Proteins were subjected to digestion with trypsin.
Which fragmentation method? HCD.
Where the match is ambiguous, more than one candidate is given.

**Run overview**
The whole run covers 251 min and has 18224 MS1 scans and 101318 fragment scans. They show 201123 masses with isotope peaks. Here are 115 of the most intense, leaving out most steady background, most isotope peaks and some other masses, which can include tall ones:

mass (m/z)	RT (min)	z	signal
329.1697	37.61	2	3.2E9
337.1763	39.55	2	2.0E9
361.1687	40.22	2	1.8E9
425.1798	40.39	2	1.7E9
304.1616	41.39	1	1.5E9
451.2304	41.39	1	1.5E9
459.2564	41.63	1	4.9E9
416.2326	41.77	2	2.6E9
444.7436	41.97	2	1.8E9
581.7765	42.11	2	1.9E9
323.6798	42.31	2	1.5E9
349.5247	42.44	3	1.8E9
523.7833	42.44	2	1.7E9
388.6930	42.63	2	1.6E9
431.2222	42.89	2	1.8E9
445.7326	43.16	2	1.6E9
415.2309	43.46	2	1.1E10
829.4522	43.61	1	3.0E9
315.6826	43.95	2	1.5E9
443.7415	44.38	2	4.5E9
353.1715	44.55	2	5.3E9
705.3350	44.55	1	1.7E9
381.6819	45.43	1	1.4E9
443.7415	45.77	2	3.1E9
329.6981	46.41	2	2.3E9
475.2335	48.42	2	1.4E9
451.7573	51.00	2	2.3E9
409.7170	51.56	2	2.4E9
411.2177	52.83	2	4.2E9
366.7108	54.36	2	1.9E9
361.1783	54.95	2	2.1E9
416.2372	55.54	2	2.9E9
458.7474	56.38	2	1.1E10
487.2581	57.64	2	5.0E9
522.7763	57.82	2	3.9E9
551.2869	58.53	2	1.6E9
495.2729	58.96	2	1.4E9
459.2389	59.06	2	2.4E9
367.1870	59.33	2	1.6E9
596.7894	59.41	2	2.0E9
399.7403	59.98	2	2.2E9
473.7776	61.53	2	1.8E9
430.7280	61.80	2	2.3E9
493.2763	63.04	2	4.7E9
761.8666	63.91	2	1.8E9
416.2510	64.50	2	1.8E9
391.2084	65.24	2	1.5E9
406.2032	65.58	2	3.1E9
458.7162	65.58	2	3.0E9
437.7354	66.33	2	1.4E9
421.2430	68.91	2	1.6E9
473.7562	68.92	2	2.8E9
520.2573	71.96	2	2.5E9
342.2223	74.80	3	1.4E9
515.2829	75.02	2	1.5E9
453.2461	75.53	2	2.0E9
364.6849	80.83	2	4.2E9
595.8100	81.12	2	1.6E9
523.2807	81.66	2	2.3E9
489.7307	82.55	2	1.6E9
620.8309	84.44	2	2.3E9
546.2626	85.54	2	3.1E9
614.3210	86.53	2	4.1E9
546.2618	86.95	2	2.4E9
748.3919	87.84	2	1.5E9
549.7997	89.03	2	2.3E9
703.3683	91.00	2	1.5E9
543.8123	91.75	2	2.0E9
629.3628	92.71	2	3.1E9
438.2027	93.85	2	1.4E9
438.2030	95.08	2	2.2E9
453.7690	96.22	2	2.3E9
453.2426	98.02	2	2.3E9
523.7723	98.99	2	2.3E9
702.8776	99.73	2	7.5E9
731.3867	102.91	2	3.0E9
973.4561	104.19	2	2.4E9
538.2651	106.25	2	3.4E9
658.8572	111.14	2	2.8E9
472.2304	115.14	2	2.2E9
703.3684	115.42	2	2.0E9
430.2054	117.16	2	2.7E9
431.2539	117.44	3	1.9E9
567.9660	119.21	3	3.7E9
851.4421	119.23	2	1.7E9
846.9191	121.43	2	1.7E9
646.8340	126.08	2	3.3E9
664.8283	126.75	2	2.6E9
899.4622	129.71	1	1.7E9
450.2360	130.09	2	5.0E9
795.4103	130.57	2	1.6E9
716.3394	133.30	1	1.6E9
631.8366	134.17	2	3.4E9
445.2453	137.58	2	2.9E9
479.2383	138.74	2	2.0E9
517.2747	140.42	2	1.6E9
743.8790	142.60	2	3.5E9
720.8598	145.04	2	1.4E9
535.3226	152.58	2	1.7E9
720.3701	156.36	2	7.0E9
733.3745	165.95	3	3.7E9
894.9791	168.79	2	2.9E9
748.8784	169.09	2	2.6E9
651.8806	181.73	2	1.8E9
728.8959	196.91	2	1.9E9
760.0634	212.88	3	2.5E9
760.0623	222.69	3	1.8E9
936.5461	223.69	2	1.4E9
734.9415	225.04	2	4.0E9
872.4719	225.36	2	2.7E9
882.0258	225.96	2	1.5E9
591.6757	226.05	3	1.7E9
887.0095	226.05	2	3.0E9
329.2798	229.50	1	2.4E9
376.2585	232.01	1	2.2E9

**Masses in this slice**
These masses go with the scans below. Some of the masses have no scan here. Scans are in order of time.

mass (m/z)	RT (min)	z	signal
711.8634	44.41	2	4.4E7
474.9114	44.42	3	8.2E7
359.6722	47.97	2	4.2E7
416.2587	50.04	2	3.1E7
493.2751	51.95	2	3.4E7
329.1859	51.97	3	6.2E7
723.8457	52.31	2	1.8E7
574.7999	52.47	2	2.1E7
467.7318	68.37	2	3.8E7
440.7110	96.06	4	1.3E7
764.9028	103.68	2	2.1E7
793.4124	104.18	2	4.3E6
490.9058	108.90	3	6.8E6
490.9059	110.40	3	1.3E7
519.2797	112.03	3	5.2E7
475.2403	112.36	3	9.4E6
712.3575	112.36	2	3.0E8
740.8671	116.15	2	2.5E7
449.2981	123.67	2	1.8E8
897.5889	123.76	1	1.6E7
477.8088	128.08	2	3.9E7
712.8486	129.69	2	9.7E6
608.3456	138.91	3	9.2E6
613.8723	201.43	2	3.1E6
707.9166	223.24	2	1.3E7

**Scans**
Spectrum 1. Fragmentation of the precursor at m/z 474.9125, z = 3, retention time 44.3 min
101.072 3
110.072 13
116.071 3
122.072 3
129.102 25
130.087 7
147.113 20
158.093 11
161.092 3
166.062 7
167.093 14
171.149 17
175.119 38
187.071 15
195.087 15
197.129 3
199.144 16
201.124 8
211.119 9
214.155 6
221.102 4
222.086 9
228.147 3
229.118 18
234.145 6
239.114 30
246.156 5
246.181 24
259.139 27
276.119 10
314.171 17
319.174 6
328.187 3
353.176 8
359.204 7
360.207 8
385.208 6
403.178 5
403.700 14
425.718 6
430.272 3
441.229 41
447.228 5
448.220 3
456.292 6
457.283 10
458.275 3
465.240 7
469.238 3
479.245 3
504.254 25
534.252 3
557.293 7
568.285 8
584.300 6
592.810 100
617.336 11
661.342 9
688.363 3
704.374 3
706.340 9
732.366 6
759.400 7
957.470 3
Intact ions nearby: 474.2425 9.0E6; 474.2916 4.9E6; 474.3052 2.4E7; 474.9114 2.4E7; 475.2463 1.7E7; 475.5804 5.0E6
Marked peaks: 175.119 = y1 +R, 319.174 = y3 +SG, 447.228 = y4 +Q, 504.254 = y5 +G, 617.336 = y6 +I, 732.366 = y7 +D, 957.470 = y9 +PQ, 479.245 = y9(2+), 557.293 = y10(2+) +R, 592.810 = y11(2+) +A, 661.342 = y12(2+) +H, 441.229 = y12(3+), 239.114 = b2 +TH, 403.700 = b7(2+), 158.093 = y1-NH3, 584.300 = y11-NH3(2+), 221.102 = b2-H2O, 211.119 = a2, 469.238 = p-NH3(3+), 201.124 = internal-DI-CO, 228.147 = internal-AR, 229.118 = internal-DI, 101.072 = immonium Q, 110.072 = immonium H
Top hit: THARPQDIGQSGR
Certainty: 0.99

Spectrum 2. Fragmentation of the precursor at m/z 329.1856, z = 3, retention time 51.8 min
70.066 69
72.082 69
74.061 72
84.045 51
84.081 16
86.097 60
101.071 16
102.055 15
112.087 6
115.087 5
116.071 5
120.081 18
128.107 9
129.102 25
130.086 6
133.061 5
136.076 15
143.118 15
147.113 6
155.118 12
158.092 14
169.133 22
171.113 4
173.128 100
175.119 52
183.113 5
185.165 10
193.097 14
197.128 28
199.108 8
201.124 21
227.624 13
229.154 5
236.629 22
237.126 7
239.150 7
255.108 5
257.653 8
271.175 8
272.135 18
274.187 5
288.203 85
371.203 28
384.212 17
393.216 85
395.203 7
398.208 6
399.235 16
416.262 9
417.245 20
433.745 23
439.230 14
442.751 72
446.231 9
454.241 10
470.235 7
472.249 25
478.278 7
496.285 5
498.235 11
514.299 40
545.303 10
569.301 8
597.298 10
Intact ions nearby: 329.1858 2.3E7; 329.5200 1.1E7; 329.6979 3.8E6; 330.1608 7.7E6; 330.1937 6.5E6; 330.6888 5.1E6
Marked peaks: 175.119 = y1 +R, 288.203 = y2 +L, 417.245 = y3 +E, 514.299 = y4 +P, 257.653 = y4(2+), 393.216 = y6(2+) +RD, 442.751 = y7(2+) +V, 201.124 = b2 +TV, 472.249 = b4 +RD, 236.629 = b4(2+), 569.301 = b5 +P, 158.092 = y1-NH3, 271.175 = y2-NH3, 399.235 = y3-H2O, 496.285 = y4-H2O, 384.212 = y6-H2O(2+), 433.745 = y7-H2O(2+), 183.113 = b2-H2O, 454.241 = b4-H2O, 227.624 = b4-H2O(2+), 74.061 = a1, 173.128 = a2, 272.135 = internal-RD, 371.203 = internal-VRD, 70.066 = immonium P, 72.082 = immonium V, 84.045 = immonium E-H2O, 86.097 = immonium L/I, 102.055 = immonium E, 112.087 = immonium R-NH3
Top hit: TVRDPELR
Certainty: 0.99

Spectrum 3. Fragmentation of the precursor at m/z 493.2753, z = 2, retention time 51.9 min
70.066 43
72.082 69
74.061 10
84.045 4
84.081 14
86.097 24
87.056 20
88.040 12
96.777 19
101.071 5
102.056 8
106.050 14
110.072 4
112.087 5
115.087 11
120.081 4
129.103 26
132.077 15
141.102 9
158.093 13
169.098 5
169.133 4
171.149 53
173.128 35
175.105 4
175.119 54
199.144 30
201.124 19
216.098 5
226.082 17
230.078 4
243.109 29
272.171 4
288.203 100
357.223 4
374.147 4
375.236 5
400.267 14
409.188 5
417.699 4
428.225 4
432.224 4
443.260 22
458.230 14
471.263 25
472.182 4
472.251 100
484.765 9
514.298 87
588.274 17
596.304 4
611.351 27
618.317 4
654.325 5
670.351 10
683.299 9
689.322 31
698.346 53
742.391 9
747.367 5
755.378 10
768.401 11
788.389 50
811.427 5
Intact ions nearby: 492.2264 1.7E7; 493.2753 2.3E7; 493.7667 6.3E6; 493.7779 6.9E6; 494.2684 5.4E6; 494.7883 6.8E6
Same neutral mass as scan 2, in a different charge state and at about the same time. The peaks in common include that scan's b2, b4, y1, y2 and y4.
Marked peaks: 175.119 = y1 +R, 288.203 = y2 +L, 514.298 = y4 +PE, 201.124 = b2 +TV, 357.223 = b3 +R, 472.251 = b4 +D, 698.346 = b6 +PE, 811.427 = b7 +L, 158.093 = y1-NH3, 768.401 = y6-NH3, 74.061 = a1, 173.128 = a2, 670.351 = a6, 484.765 = p-NH3(2+), 70.066 = immonium P, 72.082 = immonium V, 84.045 = immonium E-H2O, 86.097 = immonium L/I, 88.040 = immonium D, 102.056 = immonium E, 112.087 = immonium R-NH3
Top hit: TVRDPELR
Certainty: 0.90

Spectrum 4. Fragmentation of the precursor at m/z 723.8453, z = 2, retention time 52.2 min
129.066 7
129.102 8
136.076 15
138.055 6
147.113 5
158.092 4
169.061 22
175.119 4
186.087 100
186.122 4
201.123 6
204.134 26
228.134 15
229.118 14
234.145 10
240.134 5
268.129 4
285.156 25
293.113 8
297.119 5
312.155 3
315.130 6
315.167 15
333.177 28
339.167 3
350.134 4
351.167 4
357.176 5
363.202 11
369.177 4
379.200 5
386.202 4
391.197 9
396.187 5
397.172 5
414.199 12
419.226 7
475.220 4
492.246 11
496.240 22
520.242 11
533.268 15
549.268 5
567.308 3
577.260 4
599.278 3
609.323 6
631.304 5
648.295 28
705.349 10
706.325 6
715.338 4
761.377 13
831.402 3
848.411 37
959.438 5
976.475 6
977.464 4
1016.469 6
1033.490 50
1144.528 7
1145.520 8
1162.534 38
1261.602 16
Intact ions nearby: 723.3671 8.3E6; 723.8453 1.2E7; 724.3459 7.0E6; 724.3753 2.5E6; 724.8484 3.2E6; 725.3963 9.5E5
Marked peaks: -
Top hit: unknown

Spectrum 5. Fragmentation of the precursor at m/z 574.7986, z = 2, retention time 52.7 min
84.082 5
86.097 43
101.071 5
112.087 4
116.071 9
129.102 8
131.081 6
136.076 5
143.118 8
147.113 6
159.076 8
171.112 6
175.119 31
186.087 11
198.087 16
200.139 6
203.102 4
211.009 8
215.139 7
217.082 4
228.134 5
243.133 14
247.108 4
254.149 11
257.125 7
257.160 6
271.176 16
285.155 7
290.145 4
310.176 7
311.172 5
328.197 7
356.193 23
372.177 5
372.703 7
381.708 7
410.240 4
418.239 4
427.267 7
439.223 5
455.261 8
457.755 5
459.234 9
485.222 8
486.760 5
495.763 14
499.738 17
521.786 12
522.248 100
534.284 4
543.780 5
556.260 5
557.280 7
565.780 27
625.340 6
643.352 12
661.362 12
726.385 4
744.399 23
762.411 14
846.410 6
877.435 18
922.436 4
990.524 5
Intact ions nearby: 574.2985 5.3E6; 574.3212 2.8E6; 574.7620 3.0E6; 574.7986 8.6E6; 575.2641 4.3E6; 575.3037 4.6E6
Marked peaks: 175.119 = y1 +R, 290.145 = y2 +D, 418.239 = y3 +K, 661.362 = y6 +SGV, 762.411 = y7 +T, 381.708 = y7(2+), 877.435 = y8 +D, 439.223 = y8(2+), 990.524 = y9 +L, 495.763 = y9(2+), 159.076 = b2 +GT, 643.352 = y6-H2O, 744.399 = y7-H2O, 372.703 = y7-H2O(2+), 486.760 = y9-H2O(2+), 254.149 = b3-H2O, 131.081 = a2, 84.082 = immonium K-NH3, 86.097 = immonium L/I, 112.087 = immonium R-NH3
Top hit: GTLDTSGVKDR
Certainty: 0.99

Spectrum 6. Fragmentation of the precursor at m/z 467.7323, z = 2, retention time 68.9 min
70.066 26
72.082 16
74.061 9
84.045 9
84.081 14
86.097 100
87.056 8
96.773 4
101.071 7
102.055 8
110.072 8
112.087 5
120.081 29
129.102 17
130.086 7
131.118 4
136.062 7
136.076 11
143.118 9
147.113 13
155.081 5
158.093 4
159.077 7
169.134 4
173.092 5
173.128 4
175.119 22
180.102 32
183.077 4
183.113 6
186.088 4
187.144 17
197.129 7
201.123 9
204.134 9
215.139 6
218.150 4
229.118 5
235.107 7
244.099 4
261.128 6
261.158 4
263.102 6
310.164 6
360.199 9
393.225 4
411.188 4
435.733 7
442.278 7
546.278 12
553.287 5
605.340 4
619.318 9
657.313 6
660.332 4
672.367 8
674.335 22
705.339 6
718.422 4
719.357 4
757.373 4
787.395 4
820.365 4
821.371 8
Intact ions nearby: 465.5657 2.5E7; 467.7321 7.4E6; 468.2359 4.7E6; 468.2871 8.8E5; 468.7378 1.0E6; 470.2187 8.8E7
Marked peaks: 175.119 = y1 +R, 360.199 = y3 +GQ, 546.278 = y4 +W, 674.335 = y5 +Q, 821.371 = y6 +M[Oxidation], 411.188 = y6(2+), 261.128 = b2 +IM[Oxidation], 158.093 = y1-NH3, 657.313 = y5-NH3, 757.373 = y6-CH4SO, 197.129 = b2-CH4SO, 435.733 = p-CH4SO(2+), 84.045 = immonium Q-NH3, 86.097 = immonium L/I, 101.071 = immonium Q, 112.087 = immonium R-NH3
Top hit: IM[Oxidation]QWGQR
Certainty: 0.99

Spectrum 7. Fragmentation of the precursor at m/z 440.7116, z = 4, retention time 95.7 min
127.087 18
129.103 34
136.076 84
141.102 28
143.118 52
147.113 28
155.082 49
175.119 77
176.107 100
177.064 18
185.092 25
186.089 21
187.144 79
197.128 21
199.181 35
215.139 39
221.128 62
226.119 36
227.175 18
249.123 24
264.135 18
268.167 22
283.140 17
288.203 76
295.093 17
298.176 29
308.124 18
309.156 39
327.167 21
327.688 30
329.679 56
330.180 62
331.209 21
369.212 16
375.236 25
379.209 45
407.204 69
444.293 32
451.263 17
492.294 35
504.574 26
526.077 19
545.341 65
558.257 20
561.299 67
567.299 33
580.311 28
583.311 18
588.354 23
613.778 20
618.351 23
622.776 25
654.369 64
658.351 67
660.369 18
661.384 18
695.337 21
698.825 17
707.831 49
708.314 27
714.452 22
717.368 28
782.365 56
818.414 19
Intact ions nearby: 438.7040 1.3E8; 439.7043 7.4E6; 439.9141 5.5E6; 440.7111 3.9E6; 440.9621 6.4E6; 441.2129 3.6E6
Marked peaks: 175.119 = y1 +R, 288.203 = y2 +I, 451.263 = y3 +Y, 580.311 = y4 +E, 717.368 = y5 +H, 818.414 = y6 +T, 558.257 = y8(2+) +C[Carbamidomethyl]H, 622.776 = y9(2+) +E, 707.831 = y11(2+) +GI, 504.574 = y12(3+) +P, 249.123 = b2 +FT, 613.778 = y9-H2O(2+), 698.825 = y11-H2O(2+), 221.128 = a2, 268.167 = internal-PGI, 369.212 = internal-TPGI, 136.076 = immonium Y
Top hit: FTPGIEC[Carbamidomethyl]HTHEYIR
Certainty: 0.99

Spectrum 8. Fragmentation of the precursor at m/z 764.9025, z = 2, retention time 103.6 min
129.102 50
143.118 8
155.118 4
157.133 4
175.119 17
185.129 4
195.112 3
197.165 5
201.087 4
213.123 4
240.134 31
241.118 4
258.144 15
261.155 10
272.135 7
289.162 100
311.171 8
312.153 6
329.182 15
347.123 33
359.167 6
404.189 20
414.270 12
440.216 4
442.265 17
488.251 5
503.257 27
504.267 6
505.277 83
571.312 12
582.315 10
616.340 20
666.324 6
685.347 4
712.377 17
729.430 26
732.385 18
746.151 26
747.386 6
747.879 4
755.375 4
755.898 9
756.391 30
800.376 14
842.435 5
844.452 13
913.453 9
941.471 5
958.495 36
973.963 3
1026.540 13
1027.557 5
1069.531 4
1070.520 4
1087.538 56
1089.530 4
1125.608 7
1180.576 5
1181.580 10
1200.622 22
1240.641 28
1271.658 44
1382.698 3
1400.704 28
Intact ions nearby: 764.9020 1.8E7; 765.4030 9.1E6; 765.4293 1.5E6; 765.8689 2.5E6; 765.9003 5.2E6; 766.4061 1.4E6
Marked peaks: 175.119 = y1 +R, 289.162 = y2 +N, 404.189 = y3 +D, 503.257 = y4 +V, 616.340 = y5 +I, 729.430 = y6 +L, 844.452 = y7 +D, 958.495 = y8 +N, 1087.538 = y9 +E, 1200.622 = y10 +I, 1271.658 = y11 +A, 1400.704 = y12 +E, 258.144 = b2 +KE, 329.182 = b3 +A, 442.265 = b4 +I, 571.312 = b5 +E, 685.347 = b6 +N, 800.376 = b7 +D, 913.453 = b8 +L, 1026.540 = b9 +I, 1125.608 = b10 +V, 1240.641 = b11 +D, 272.135 = y2-NH3, 941.471 = y8-NH3, 1069.531 = y9-H2O, 1070.520 = y9-NH3, 1382.698 = y12-H2O, 240.134 = b2-H2O, 241.118 = b2-NH3, 311.171 = b3-H2O, 312.153 = b3-NH3, 414.270 = a4, 755.898 = p-H2O(2+), 756.391 = p-NH3(2+), 157.133 = internal-AI-CO, 185.129 = internal-AI, 201.087 = internal-EA
Top hit: KEAIENDLIVDNR
Certainty: 0.50
Runners-up: KEALENDLIVDNR (prob. 0.50)
Mass alone cannot separate the I and L versions.

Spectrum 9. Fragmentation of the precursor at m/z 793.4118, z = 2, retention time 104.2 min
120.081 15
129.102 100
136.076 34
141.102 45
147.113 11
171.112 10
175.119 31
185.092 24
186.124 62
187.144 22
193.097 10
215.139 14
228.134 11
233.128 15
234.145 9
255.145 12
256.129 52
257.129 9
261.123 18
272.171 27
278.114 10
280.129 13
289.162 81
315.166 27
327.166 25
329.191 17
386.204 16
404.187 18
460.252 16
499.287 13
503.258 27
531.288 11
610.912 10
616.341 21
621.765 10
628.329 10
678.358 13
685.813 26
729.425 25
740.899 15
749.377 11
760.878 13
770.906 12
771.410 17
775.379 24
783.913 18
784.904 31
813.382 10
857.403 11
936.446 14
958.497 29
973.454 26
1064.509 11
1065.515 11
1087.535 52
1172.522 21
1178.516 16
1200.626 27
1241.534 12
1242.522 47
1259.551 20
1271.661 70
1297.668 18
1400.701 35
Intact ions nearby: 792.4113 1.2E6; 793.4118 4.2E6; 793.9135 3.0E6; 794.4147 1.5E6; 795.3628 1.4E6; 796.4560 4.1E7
Marked peaks: 175.119 = y1 +R, 289.162 = y2 +N, 404.187 = y3 +D, 503.258 = y4 +V, 616.341 = y5 +I, 729.425 = y6 +L, 958.497 = y8 +ND, 1087.535 = y9 +E, 1200.626 = y10 +I, 1271.661 = y11 +A, 1400.701 = y12 +E, 186.124 = b1 +[Carbamidomethyl]-K, 315.166 = b2 +E, 386.204 = b3 +A, 499.287 = b4 +I, 628.329 = b5 +E, 857.403 = b7 +ND, 1297.668 = b11, 784.904 = p-NH3(2+)
Top hit: [Carbamidomethyl]-KEAIENDLIVDNR
Certainty: 0.50
Runners-up: [Carbamidomethyl]-KEALENDLIVDNR (prob. 0.20); K[Carbamidomethyl]EAIENDLIVDNR (prob. 0.20)

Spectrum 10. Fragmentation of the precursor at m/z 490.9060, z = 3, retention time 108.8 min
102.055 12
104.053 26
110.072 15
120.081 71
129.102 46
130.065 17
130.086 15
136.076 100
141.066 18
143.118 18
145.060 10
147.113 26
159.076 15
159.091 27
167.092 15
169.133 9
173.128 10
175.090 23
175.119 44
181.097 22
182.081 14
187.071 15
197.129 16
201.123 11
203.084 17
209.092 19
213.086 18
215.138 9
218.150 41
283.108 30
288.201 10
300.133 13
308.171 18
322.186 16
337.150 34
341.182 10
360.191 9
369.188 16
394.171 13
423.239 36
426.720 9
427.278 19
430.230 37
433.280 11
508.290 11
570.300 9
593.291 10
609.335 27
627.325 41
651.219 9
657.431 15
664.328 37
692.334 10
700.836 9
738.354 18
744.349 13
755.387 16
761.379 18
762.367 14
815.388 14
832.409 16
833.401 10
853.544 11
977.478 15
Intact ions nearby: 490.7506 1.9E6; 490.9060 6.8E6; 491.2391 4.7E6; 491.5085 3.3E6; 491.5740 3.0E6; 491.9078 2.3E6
Marked peaks: 147.113 = y1 +K, 218.150 = y2 +A, 167.092 = y3(2+) +D, 430.230 = y4 +P, 593.291 = y5 +Y, 977.478 = y8 +PTW, 187.071 = b2 +AD, 692.334 = b6, 129.102 = y1-H2O, 130.086 = y1-NH3, 201.123 = y2-NH3, 159.076 = a2, 110.072 = immonium H, 136.076 = immonium Y, 159.091 = immonium W
Top hit: ADIH[Carbamidomethyl]PTWYPDAK
Certainty: 0.55
Runners-up: [Carbamidomethyl]-ADIHPTWYPDAK (prob. 0.15)
The fragments leave the site open.

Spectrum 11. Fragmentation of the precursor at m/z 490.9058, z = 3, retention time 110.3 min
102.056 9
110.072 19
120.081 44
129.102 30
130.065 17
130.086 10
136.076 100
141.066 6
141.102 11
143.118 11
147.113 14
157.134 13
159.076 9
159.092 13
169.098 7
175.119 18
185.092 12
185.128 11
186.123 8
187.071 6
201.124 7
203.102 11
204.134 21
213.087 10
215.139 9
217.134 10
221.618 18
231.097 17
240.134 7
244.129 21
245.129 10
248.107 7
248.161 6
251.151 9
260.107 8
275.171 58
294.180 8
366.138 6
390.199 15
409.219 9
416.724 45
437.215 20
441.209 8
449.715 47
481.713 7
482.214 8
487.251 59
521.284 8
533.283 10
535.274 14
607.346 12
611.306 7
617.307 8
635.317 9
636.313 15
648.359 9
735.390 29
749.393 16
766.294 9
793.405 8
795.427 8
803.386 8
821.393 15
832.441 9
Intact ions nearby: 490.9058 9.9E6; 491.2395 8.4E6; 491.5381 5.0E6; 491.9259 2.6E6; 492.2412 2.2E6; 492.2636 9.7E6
Marked peaks: 147.113 = y1 +K, 390.199 = y3 +D[Carbamidomethyl]A, 487.251 = y4 +P, 244.129 = y4(2+), 187.071 = b2 +AD, 437.215 = b4 +IH, 635.317 = b6 +PT, 821.393 = b7 +W, 129.102 = y1-H2O, 130.086 = y1-NH3, 201.124 = y2-NH3, 617.307 = b6-H2O, 803.386 = b7-H2O, 159.076 = a2, 409.219 = a4, 110.072 = immonium H, 136.076 = immonium Y, 159.092 = immonium W
Top hit: ADIHPTWYPD[Carbamidomethyl]AK
Certainty: 0.40
Runners-up: ADIHPTWYPDAK[Carbamidomethyl] (prob. 0.10)
The fragments leave the site open.

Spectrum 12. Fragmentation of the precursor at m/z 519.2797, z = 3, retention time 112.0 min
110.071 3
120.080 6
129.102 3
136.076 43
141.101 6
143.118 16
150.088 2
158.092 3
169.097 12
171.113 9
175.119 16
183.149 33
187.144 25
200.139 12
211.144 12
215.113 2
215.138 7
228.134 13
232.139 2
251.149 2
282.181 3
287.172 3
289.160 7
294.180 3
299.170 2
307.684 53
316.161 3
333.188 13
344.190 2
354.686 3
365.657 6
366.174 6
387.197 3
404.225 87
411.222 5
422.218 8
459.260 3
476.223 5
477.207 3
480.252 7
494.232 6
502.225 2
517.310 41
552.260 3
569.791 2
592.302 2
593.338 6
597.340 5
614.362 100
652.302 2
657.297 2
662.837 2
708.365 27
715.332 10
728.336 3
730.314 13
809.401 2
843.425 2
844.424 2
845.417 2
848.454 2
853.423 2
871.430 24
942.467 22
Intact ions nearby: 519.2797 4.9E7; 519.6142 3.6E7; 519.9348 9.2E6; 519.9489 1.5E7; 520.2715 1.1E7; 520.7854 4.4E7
Marked peaks: 175.119 = y1 +R, 232.139 = y2 +G, 333.188 = y3 +T, 404.225 = y4 +A, 517.310 = y5 +I, 614.362 = y6 +P, 307.684 = y6(2+), 848.454 = y8 +YA, 215.138 = b2 +TI, 480.252 = b4 +AH[Carbamidomethyl], 593.338 = b5 +L, 708.365 = b6 +D, 354.686 = b6(2+), 871.430 = b7 +Y, 942.467 = b8 +A, 158.092 = y1-NH3, 215.113 = y2-NH3, 316.161 = y3-NH3, 387.197 = y4-NH3, 597.340 = y6-NH3, 299.170 = y6-NH3(2+), 853.423 = b7-H2O, 187.144 = a2, 141.101 = internal-AP-CO, 169.097 = internal-AP, 183.149 = internal-PI-CO, 211.144 = internal-PI, 282.181 = internal-API, 494.232 = internal-AH[Carbamidomethyl]LD, 110.071 = immonium H, 136.076 = immonium Y
Top hit: TIAH[Carbamidomethyl]LDYAPIATGR
Certainty: 0.65
Runners-up: [Carbamidomethyl]-TIAHLDYAPIATGR (prob. 0.05)
The fragments leave the site open.

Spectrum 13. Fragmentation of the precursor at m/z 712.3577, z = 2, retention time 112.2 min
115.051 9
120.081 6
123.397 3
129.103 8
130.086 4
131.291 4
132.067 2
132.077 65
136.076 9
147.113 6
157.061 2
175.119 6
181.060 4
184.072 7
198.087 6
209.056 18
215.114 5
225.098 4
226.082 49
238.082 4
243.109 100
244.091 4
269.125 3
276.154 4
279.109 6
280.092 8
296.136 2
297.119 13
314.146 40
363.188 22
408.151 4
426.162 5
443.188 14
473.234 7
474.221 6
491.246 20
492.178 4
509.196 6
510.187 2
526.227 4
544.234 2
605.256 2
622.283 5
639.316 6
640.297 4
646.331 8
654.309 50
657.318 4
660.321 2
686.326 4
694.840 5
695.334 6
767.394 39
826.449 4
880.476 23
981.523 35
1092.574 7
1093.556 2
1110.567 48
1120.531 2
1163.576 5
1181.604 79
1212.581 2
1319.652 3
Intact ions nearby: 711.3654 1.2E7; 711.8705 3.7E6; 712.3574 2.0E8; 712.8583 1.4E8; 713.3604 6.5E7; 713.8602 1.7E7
Marked peaks: 147.113 = y1 +K, 276.154 = y2 +E, 363.188 = y3 +S, 491.246 = y4 +Q, 654.309 = y5 +Y, 767.394 = y6 +I, 880.476 = y7 +L, 981.523 = y8 +T, 1110.567 = y9 +E, 1181.604 = y10 +A, 243.109 = b2 +NQ, 314.146 = b3 +A, 443.188 = b4 +E, 544.234 = b5 +T, 657.318 = b6 +L, 129.103 = y1-H2O, 130.086 = y1-NH3, 473.234 = y4-H2O, 474.221 = y4-NH3, 646.331 = y11-H2O(2+), 225.098 = b2-H2O, 226.082 = b2-NH3, 296.136 = b3-H2O, 297.119 = b3-NH3, 426.162 = b4-NH3, 526.227 = b5-H2O, 640.297 = b6-NH3, 215.114 = a2, 136.076 = immonium Y
Top hit: NQAETLIYQSEK
Certainty: 0.99

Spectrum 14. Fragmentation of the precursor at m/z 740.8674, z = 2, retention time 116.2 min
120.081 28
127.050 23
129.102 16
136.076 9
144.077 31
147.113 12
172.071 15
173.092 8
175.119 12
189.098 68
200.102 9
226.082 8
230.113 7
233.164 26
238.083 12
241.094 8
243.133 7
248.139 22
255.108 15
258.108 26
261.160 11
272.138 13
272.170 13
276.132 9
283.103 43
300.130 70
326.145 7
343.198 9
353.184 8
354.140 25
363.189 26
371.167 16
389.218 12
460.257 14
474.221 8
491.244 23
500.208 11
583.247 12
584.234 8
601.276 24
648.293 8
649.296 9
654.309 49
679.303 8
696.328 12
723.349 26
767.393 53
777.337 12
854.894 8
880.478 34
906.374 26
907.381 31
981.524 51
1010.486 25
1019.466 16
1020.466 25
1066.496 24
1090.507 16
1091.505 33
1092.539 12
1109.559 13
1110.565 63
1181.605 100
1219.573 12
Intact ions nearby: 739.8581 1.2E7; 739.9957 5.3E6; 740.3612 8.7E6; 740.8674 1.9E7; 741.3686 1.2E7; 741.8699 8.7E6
Compared with scan 13, this peptide measures about 57.02 Da heavier. The peaks in common include that scan's y3, y4, y5, y6, y7, y8, y9 and y10. Moved by the same mass: that scan's b2 to 300.130, b3 to 371.167, b4 to 500.208.
Marked peaks: 147.113 = y1 +K, 363.189 = y3 +SE, 491.244 = y4 +Q, 654.309 = y5 +Y, 767.393 = y6 +I, 880.478 = y7 +L, 981.524 = y8 +T, 1110.565 = y9 +E, 1181.605 = y10 +A, 172.071 = b1 +[Carbamidomethyl]-N, 300.130 = b2 +Q, 371.167 = b3 +A, 500.208 = b4 +E, 129.102 = y1-H2O, 474.221 = y4-NH3, 283.103 = b2-NH3, 354.140 = b3-NH3, 583.247 = b5-H2O, 584.234 = b5-NH3, 696.328 = b6-H2O, 144.077 = a1, 272.138 = a2, 200.102 = internal-QA, 136.076 = immonium Y
Top hit: [Carbamidomethyl]-NQAETLIYQSEK
Certainty: 0.80

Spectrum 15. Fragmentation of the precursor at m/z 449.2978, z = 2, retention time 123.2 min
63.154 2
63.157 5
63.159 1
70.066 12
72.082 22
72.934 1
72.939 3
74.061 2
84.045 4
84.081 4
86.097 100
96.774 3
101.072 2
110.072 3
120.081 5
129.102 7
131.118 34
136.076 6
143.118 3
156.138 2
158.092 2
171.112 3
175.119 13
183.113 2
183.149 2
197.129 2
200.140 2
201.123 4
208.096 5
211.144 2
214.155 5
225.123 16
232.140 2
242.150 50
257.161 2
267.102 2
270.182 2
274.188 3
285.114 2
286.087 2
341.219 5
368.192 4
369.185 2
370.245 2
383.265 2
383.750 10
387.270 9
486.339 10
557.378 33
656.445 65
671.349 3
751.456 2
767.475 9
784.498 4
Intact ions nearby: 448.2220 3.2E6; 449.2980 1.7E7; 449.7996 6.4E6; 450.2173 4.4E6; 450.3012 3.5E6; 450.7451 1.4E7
Marked peaks: 175.119 = y1 +R, 274.188 = y2 +V, 387.270 = y3 +L, 486.339 = y4 +V, 557.378 = y5 +A, 656.445 = y6 +V, 784.498 = y7 +Q, 242.150 = b2 +LQ, 341.219 = b3 +V, 158.092 = y1-NH3, 257.161 = y2-NH3, 370.245 = y3-NH3, 767.475 = y7-NH3, 225.123 = b2-NH3, 214.155 = a2, 143.118 = internal-VA-CO, 171.112 = internal-VA, 270.182 = internal-VAV, 383.265 = internal-VAVL, 72.082 = immonium V, 84.045 = immonium Q-NH3, 86.097 = immonium L/I, 101.072 = immonium Q
Top hit: LQVAVLVR
Certainty: 0.99

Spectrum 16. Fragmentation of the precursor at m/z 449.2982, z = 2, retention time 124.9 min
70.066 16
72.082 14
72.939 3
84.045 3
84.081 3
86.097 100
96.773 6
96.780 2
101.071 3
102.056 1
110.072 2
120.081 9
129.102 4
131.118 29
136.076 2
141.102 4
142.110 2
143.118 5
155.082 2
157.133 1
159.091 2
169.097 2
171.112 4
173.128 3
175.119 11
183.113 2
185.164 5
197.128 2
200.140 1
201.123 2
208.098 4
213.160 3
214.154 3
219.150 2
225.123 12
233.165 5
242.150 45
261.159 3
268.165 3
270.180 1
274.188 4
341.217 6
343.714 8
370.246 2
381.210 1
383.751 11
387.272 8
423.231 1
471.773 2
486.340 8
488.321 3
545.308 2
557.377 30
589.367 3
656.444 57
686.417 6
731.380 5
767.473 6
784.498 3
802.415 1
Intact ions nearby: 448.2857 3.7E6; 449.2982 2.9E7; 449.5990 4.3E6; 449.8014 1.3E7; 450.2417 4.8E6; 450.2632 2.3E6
The same precursor as scan 15, but 2 min later. Shared peaks include scan 15's b3, y1, y2, y3, y4, y5, y6 and y7.
Marked peaks: 175.119 = y1 +R, 274.188 = y2 +V, 387.272 = y3 +L, 486.340 = y4 +V, 557.377 = y5 +A, 656.444 = y6 +V, 784.498 = y7 +Q, 242.150 = b2 +LQ, 341.217 = b3 +V, 370.246 = y3-NH3, 767.473 = y7-NH3, 225.123 = b2-NH3, 214.154 = a2, 143.118 = internal-VA-CO, 171.112 = internal-VA, 185.164 = internal-VL-CO, 213.160 = internal-VL, 270.180 = internal-VAV, 72.082 = immonium V, 84.045 = immonium Q-NH3, 86.097 = immonium L/I, 101.071 = immonium Q
Top hit: LQVAVLVR
Certainty: 0.99

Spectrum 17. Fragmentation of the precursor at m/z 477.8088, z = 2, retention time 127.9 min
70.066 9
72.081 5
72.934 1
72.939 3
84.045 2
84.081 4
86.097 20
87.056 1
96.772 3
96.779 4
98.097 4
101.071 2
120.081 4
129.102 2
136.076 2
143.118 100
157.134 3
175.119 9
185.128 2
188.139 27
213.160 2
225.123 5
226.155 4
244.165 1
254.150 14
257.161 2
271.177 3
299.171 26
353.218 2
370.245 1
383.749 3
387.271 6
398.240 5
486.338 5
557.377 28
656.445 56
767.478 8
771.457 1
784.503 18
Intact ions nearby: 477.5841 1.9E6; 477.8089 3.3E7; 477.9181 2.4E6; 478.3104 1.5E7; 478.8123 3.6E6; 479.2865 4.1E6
Relative to scan 16, the neutral mass is about 57.02 Da heavier. Recurring here: scan 16's y1, y3, y4, y5, y6 and y7. Shifted by that mass: scan 16's b2 to 299.171, b3 to 398.240.
Marked peaks: 175.119 = y1 +R, 387.271 = y3 +LV, 486.338 = y4 +V, 557.377 = y5 +A, 656.445 = y6 +V, 784.503 = y7 +Q, 299.171 = b2 +[Carbamidomethyl]-LQ, 398.240 = b3 +V, 257.161 = y2-NH3, 767.478 = y7-NH3, 143.118 = a1, 271.177 = a2, 370.245 = a3, 213.160 = internal-VL, 72.081 = immonium V, 84.045 = immonium Q-NH3, 86.097 = immonium L/I, 101.071 = immonium Q
Top hit: [Carbamidomethyl]-LQVAVLVR
Certainty: 0.90

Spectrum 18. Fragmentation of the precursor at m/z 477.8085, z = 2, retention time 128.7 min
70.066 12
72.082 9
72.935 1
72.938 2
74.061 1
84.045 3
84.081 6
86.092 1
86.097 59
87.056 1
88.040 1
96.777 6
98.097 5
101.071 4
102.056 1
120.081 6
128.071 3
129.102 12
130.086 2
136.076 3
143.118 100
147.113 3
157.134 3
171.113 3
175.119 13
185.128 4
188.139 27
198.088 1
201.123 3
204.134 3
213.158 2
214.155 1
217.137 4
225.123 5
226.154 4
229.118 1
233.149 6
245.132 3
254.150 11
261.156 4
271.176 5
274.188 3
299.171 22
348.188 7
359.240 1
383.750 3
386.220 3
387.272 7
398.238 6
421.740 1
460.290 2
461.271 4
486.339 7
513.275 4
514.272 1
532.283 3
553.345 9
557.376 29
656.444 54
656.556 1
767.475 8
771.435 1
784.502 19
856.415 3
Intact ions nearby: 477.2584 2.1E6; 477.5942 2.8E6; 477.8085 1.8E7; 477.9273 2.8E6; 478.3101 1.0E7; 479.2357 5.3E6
The same precursor as scan 17. The peaks in common include that scan's b2, b3, y1, y3, y4, y5, y6 and y7.
Marked peaks: 175.119 = y1 +R, 274.188 = y2 +V, 387.272 = y3 +L, 486.339 = y4 +V, 557.376 = y5 +A, 656.444 = y6 +V, 784.502 = y7 +Q, 171.113 = b1 +[Carbamidomethyl]-L, 299.171 = b2 +Q, 398.238 = b3 +V, 767.475 = y7-NH3, 143.118 = a1, 271.176 = a2, 213.158 = internal-VL, 72.082 = immonium V, 84.045 = immonium Q-NH3, 86.097 = immonium L/I, 101.071 = immonium Q
Top hit: [Carbamidomethyl]-LQVAVLVR
Certainty: 0.90

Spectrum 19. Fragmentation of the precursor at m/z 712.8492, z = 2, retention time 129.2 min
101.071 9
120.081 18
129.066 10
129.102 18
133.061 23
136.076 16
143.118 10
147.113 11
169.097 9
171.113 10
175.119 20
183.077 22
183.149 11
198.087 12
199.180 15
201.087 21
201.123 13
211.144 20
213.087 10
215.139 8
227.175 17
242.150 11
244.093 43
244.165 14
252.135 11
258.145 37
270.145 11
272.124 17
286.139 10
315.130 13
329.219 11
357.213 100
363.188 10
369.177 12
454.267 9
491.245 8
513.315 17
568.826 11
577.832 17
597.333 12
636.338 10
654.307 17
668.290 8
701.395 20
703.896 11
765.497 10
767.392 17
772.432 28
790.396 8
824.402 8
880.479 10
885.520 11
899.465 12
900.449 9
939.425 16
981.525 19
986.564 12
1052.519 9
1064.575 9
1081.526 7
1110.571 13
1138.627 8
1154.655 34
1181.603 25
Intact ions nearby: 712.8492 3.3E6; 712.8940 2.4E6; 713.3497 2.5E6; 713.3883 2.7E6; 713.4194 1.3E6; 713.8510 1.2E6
Relative to scan 13, this peptide measures about 0.98 Da heavier. Shared peaks include scan 13's y3, y4, y5, y6, y7, y8, y9 and y10. Moved by the same mass: that scan's b2 to 244.093, b3 to 315.130.
Marked peaks: 147.113 = y1 +K, 363.188 = y3 +SE, 491.245 = y4 +Q, 654.307 = y5 +Y, 767.392 = y6 +I, 880.479 = y7 +L, 981.525 = y8 +T, 1110.571 = y9 +E, 1181.603 = y10 +A, 244.093 = b2 +N[Deamidated]Q, 315.130 = b3 +A, 129.102 = y1-H2O, 258.145 = y2-H2O, 101.071 = immonium Q, 136.076 = immonium Y
Top hit: N[Deamidated]QAETLIYQSEK
Certainty: 0.55
Runners-up: NQ[Deamidated]AETLIYQSEK (prob. 0.45)
The fragments leave the site open.

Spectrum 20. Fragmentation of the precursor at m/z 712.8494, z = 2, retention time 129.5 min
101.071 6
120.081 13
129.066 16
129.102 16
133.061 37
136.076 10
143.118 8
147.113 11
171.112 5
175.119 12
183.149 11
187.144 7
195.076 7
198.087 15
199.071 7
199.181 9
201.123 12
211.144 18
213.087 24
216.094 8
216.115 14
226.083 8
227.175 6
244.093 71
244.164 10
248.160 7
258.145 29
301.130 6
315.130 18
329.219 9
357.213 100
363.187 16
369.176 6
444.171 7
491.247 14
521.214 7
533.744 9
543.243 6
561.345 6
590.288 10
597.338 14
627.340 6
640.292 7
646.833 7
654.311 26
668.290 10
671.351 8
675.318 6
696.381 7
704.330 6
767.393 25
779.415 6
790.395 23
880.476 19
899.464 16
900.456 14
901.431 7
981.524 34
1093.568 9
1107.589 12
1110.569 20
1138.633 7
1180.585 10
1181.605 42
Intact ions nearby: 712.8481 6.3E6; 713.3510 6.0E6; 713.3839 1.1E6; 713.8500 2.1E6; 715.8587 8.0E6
Relative to scan 13, the neutral mass is about 0.98 Da heavier. The peaks in common include scan 13's y3, y4, y5, y6, y7, y8, y9 and y10. Moved by the same mass: that scan's b2 to 244.093, b3 to 315.130, b4 to 444.171.
Marked peaks: 147.113 = y1 +K, 363.187 = y3 +SE, 491.247 = y4 +Q, 654.311 = y5 +Y, 767.393 = y6 +I, 880.476 = y7 +L, 981.524 = y8 +T, 1110.569 = y9 +E, 1181.605 = y10 +A, 244.093 = b2 +N[Deamidated]Q, 315.130 = b3 +A, 444.171 = b4 +E, 129.102 = y1-H2O, 258.145 = y2-H2O, 226.083 = b2-H2O, 640.292 = b6-H2O, 704.330 = p-NH3(2+), 101.071 = immonium Q, 136.076 = immonium Y
Top hit: N[Deamidated]QAETLIYQSEK
Certainty: 0.80
Runners-up: NQ[Deamidated]AETLIYQSEK (prob. 0.20)
The fragments leave the site open.

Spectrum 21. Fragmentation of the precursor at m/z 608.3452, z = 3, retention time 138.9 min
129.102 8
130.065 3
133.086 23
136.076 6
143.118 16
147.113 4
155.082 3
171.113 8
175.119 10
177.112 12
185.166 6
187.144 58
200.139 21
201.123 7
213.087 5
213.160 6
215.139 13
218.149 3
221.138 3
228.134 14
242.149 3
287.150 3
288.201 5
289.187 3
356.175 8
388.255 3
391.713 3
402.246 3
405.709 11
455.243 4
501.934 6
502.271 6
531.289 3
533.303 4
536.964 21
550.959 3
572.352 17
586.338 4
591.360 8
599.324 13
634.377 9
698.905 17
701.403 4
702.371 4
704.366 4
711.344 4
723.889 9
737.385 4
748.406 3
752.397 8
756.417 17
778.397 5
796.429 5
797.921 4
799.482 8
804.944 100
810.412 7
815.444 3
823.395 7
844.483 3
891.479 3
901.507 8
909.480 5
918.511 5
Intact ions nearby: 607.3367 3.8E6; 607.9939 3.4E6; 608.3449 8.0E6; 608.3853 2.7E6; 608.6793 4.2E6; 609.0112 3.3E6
Marked peaks: 175.119 = y1 +R, 288.201 = y2 +L, 402.246 = y3 +N, 572.352 = y5 +GI, 799.482 = y7 +VQ, 634.377 = y11(2+), 698.905 = y12(2+) +E, 756.417 = y13(2+) +N[Deamidated], 804.944 = y14(2+) +P, 536.964 = y14(3+), 215.139 = b2 +TL, 796.429 = y14-NH3(2+), 187.144 = a2, 143.118 = internal-GI-CO, 171.113 = internal-GI, 200.139 = internal-VQ-CO, 213.087 = internal-PN[Deamidated], 228.134 = internal-VQ, 711.344 = internal-PN[Deamidated]ENRV
Top hit: TLPN[Deamidated]ENRVVVQGINLR
Certainty: 0.80

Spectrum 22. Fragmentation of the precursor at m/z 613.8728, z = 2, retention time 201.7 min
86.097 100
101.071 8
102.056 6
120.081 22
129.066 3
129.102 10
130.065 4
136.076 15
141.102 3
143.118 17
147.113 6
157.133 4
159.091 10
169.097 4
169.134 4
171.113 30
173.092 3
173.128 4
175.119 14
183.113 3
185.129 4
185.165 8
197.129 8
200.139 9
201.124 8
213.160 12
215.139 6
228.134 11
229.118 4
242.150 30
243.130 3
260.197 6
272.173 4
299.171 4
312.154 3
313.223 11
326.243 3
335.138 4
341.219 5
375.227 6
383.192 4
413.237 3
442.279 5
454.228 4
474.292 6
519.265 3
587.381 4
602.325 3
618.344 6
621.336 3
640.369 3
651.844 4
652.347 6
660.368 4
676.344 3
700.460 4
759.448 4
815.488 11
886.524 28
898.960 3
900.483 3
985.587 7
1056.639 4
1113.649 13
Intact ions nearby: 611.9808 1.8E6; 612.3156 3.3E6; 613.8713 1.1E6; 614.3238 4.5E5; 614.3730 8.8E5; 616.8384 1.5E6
Marked peaks: 147.113 = y1 +K, 260.197 = y2 +L, 375.227 = y3 +D, 474.292 = y4 +V, 587.381 = y5 +L, 700.460 = y6 +L, 815.488 = y7 +D, 886.524 = y8 +A, 985.587 = y9 +V, 1056.639 = y10 +A, 1113.649 = y11 +G, 171.113 = b2 +IG, 242.150 = b3 +A, 341.219 = b4 +V, 640.369 = b7 +ADL, 129.102 = y1-H2O, 143.118 = a2, 313.223 = a4, 101.071 = internal-GA-CO, 129.066 = internal-GA, 185.165 = internal-LV-CO, 201.124 = internal-DL-CO, 213.160 = internal-LV, 228.134 = internal-GAV, 229.118 = internal-DL, 299.171 = internal-GAVA, 326.243 = internal-LLV, 413.237 = internal-ADLL, 86.097 = immonium L/I
Top hit: IGAVADLLVDLK
Certainty: 0.99

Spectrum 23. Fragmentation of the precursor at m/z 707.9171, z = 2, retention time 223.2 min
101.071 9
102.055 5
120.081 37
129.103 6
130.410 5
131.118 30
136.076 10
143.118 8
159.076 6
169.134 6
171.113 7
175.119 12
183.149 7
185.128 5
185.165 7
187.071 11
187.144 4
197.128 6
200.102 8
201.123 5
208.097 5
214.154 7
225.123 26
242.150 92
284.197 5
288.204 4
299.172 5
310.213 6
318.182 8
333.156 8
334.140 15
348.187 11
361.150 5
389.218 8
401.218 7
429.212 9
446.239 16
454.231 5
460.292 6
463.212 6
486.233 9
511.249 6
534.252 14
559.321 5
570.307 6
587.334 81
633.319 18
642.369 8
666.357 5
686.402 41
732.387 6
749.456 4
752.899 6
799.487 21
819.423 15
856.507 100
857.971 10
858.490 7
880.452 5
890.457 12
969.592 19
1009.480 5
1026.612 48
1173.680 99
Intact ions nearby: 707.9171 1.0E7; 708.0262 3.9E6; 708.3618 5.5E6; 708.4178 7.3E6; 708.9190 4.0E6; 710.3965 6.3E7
Marked peaks: 175.119 = y1 +R, 288.204 = y2 +L, 587.334 = y5 +PAM, 686.402 = y6 +V, 799.487 = y7 +L, 856.507 = y8 +G, 969.592 = y9 +L, 1026.612 = y10 +G, 1173.680 = y11 +F, 171.113 = b1 +[Carbamidomethyl]-I, 242.150 = b2 +A, 389.218 = b3 +F, 446.239 = b4 +G, 559.321 = b5 +L, 570.307 = y5-NH3, 143.118 = a1, 214.154 = a2, 169.134 = internal-VP-CO, 197.128 = internal-VP, 284.197 = internal-LGL, 310.213 = internal-LVP, 318.182 = internal-FGL, 120.081 = immonium F
Top hit: [Carbamidomethyl]-IAFGLGLVPAMLR
Certainty: 0.80

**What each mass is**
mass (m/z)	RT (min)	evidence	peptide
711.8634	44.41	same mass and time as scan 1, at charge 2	THARPQDIGQSGR
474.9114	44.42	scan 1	THARPQDIGQSGR
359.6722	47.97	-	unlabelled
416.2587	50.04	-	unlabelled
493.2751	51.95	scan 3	TVRDPELR
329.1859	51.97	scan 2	TVRDPELR
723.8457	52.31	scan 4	unlabelled
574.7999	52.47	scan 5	GTLDTSGVKDR
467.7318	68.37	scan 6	IM[Oxidation]QWGQR
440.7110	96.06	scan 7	FTPGIEC[Carbamidomethyl]HTHEYIR
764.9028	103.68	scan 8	KEAIENDLIVDNR (I or L uncertain)
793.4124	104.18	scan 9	[Carbamidomethyl]-KEAIENDLIVDNR (site uncertain)
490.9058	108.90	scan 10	ADIH[Carbamidomethyl]PTWYPDAK (uncertain)
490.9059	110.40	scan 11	ADIHPTWYPD[Carbamidomethyl]AK (only a guess)
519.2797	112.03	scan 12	TIAH[Carbamidomethyl]LDYAPIATGR (uncertain)
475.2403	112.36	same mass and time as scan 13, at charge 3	NQAETLIYQSEK
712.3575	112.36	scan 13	NQAETLIYQSEK
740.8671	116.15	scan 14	[Carbamidomethyl]-NQAETLIYQSEK (uncertain)
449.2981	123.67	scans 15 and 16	LQVAVLVR
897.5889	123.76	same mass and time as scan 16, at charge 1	LQVAVLVR
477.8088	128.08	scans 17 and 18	[Carbamidomethyl]-LQVAVLVR
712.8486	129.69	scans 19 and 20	N[Deamidated]QAETLIYQSEK (site uncertain)
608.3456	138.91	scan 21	TLPN[Deamidated]ENRVVVQGINLR (uncertain)
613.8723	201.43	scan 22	IGAVADLLVDLK
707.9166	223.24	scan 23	[Carbamidomethyl]-IAFGLGLVPAMLR (uncertain)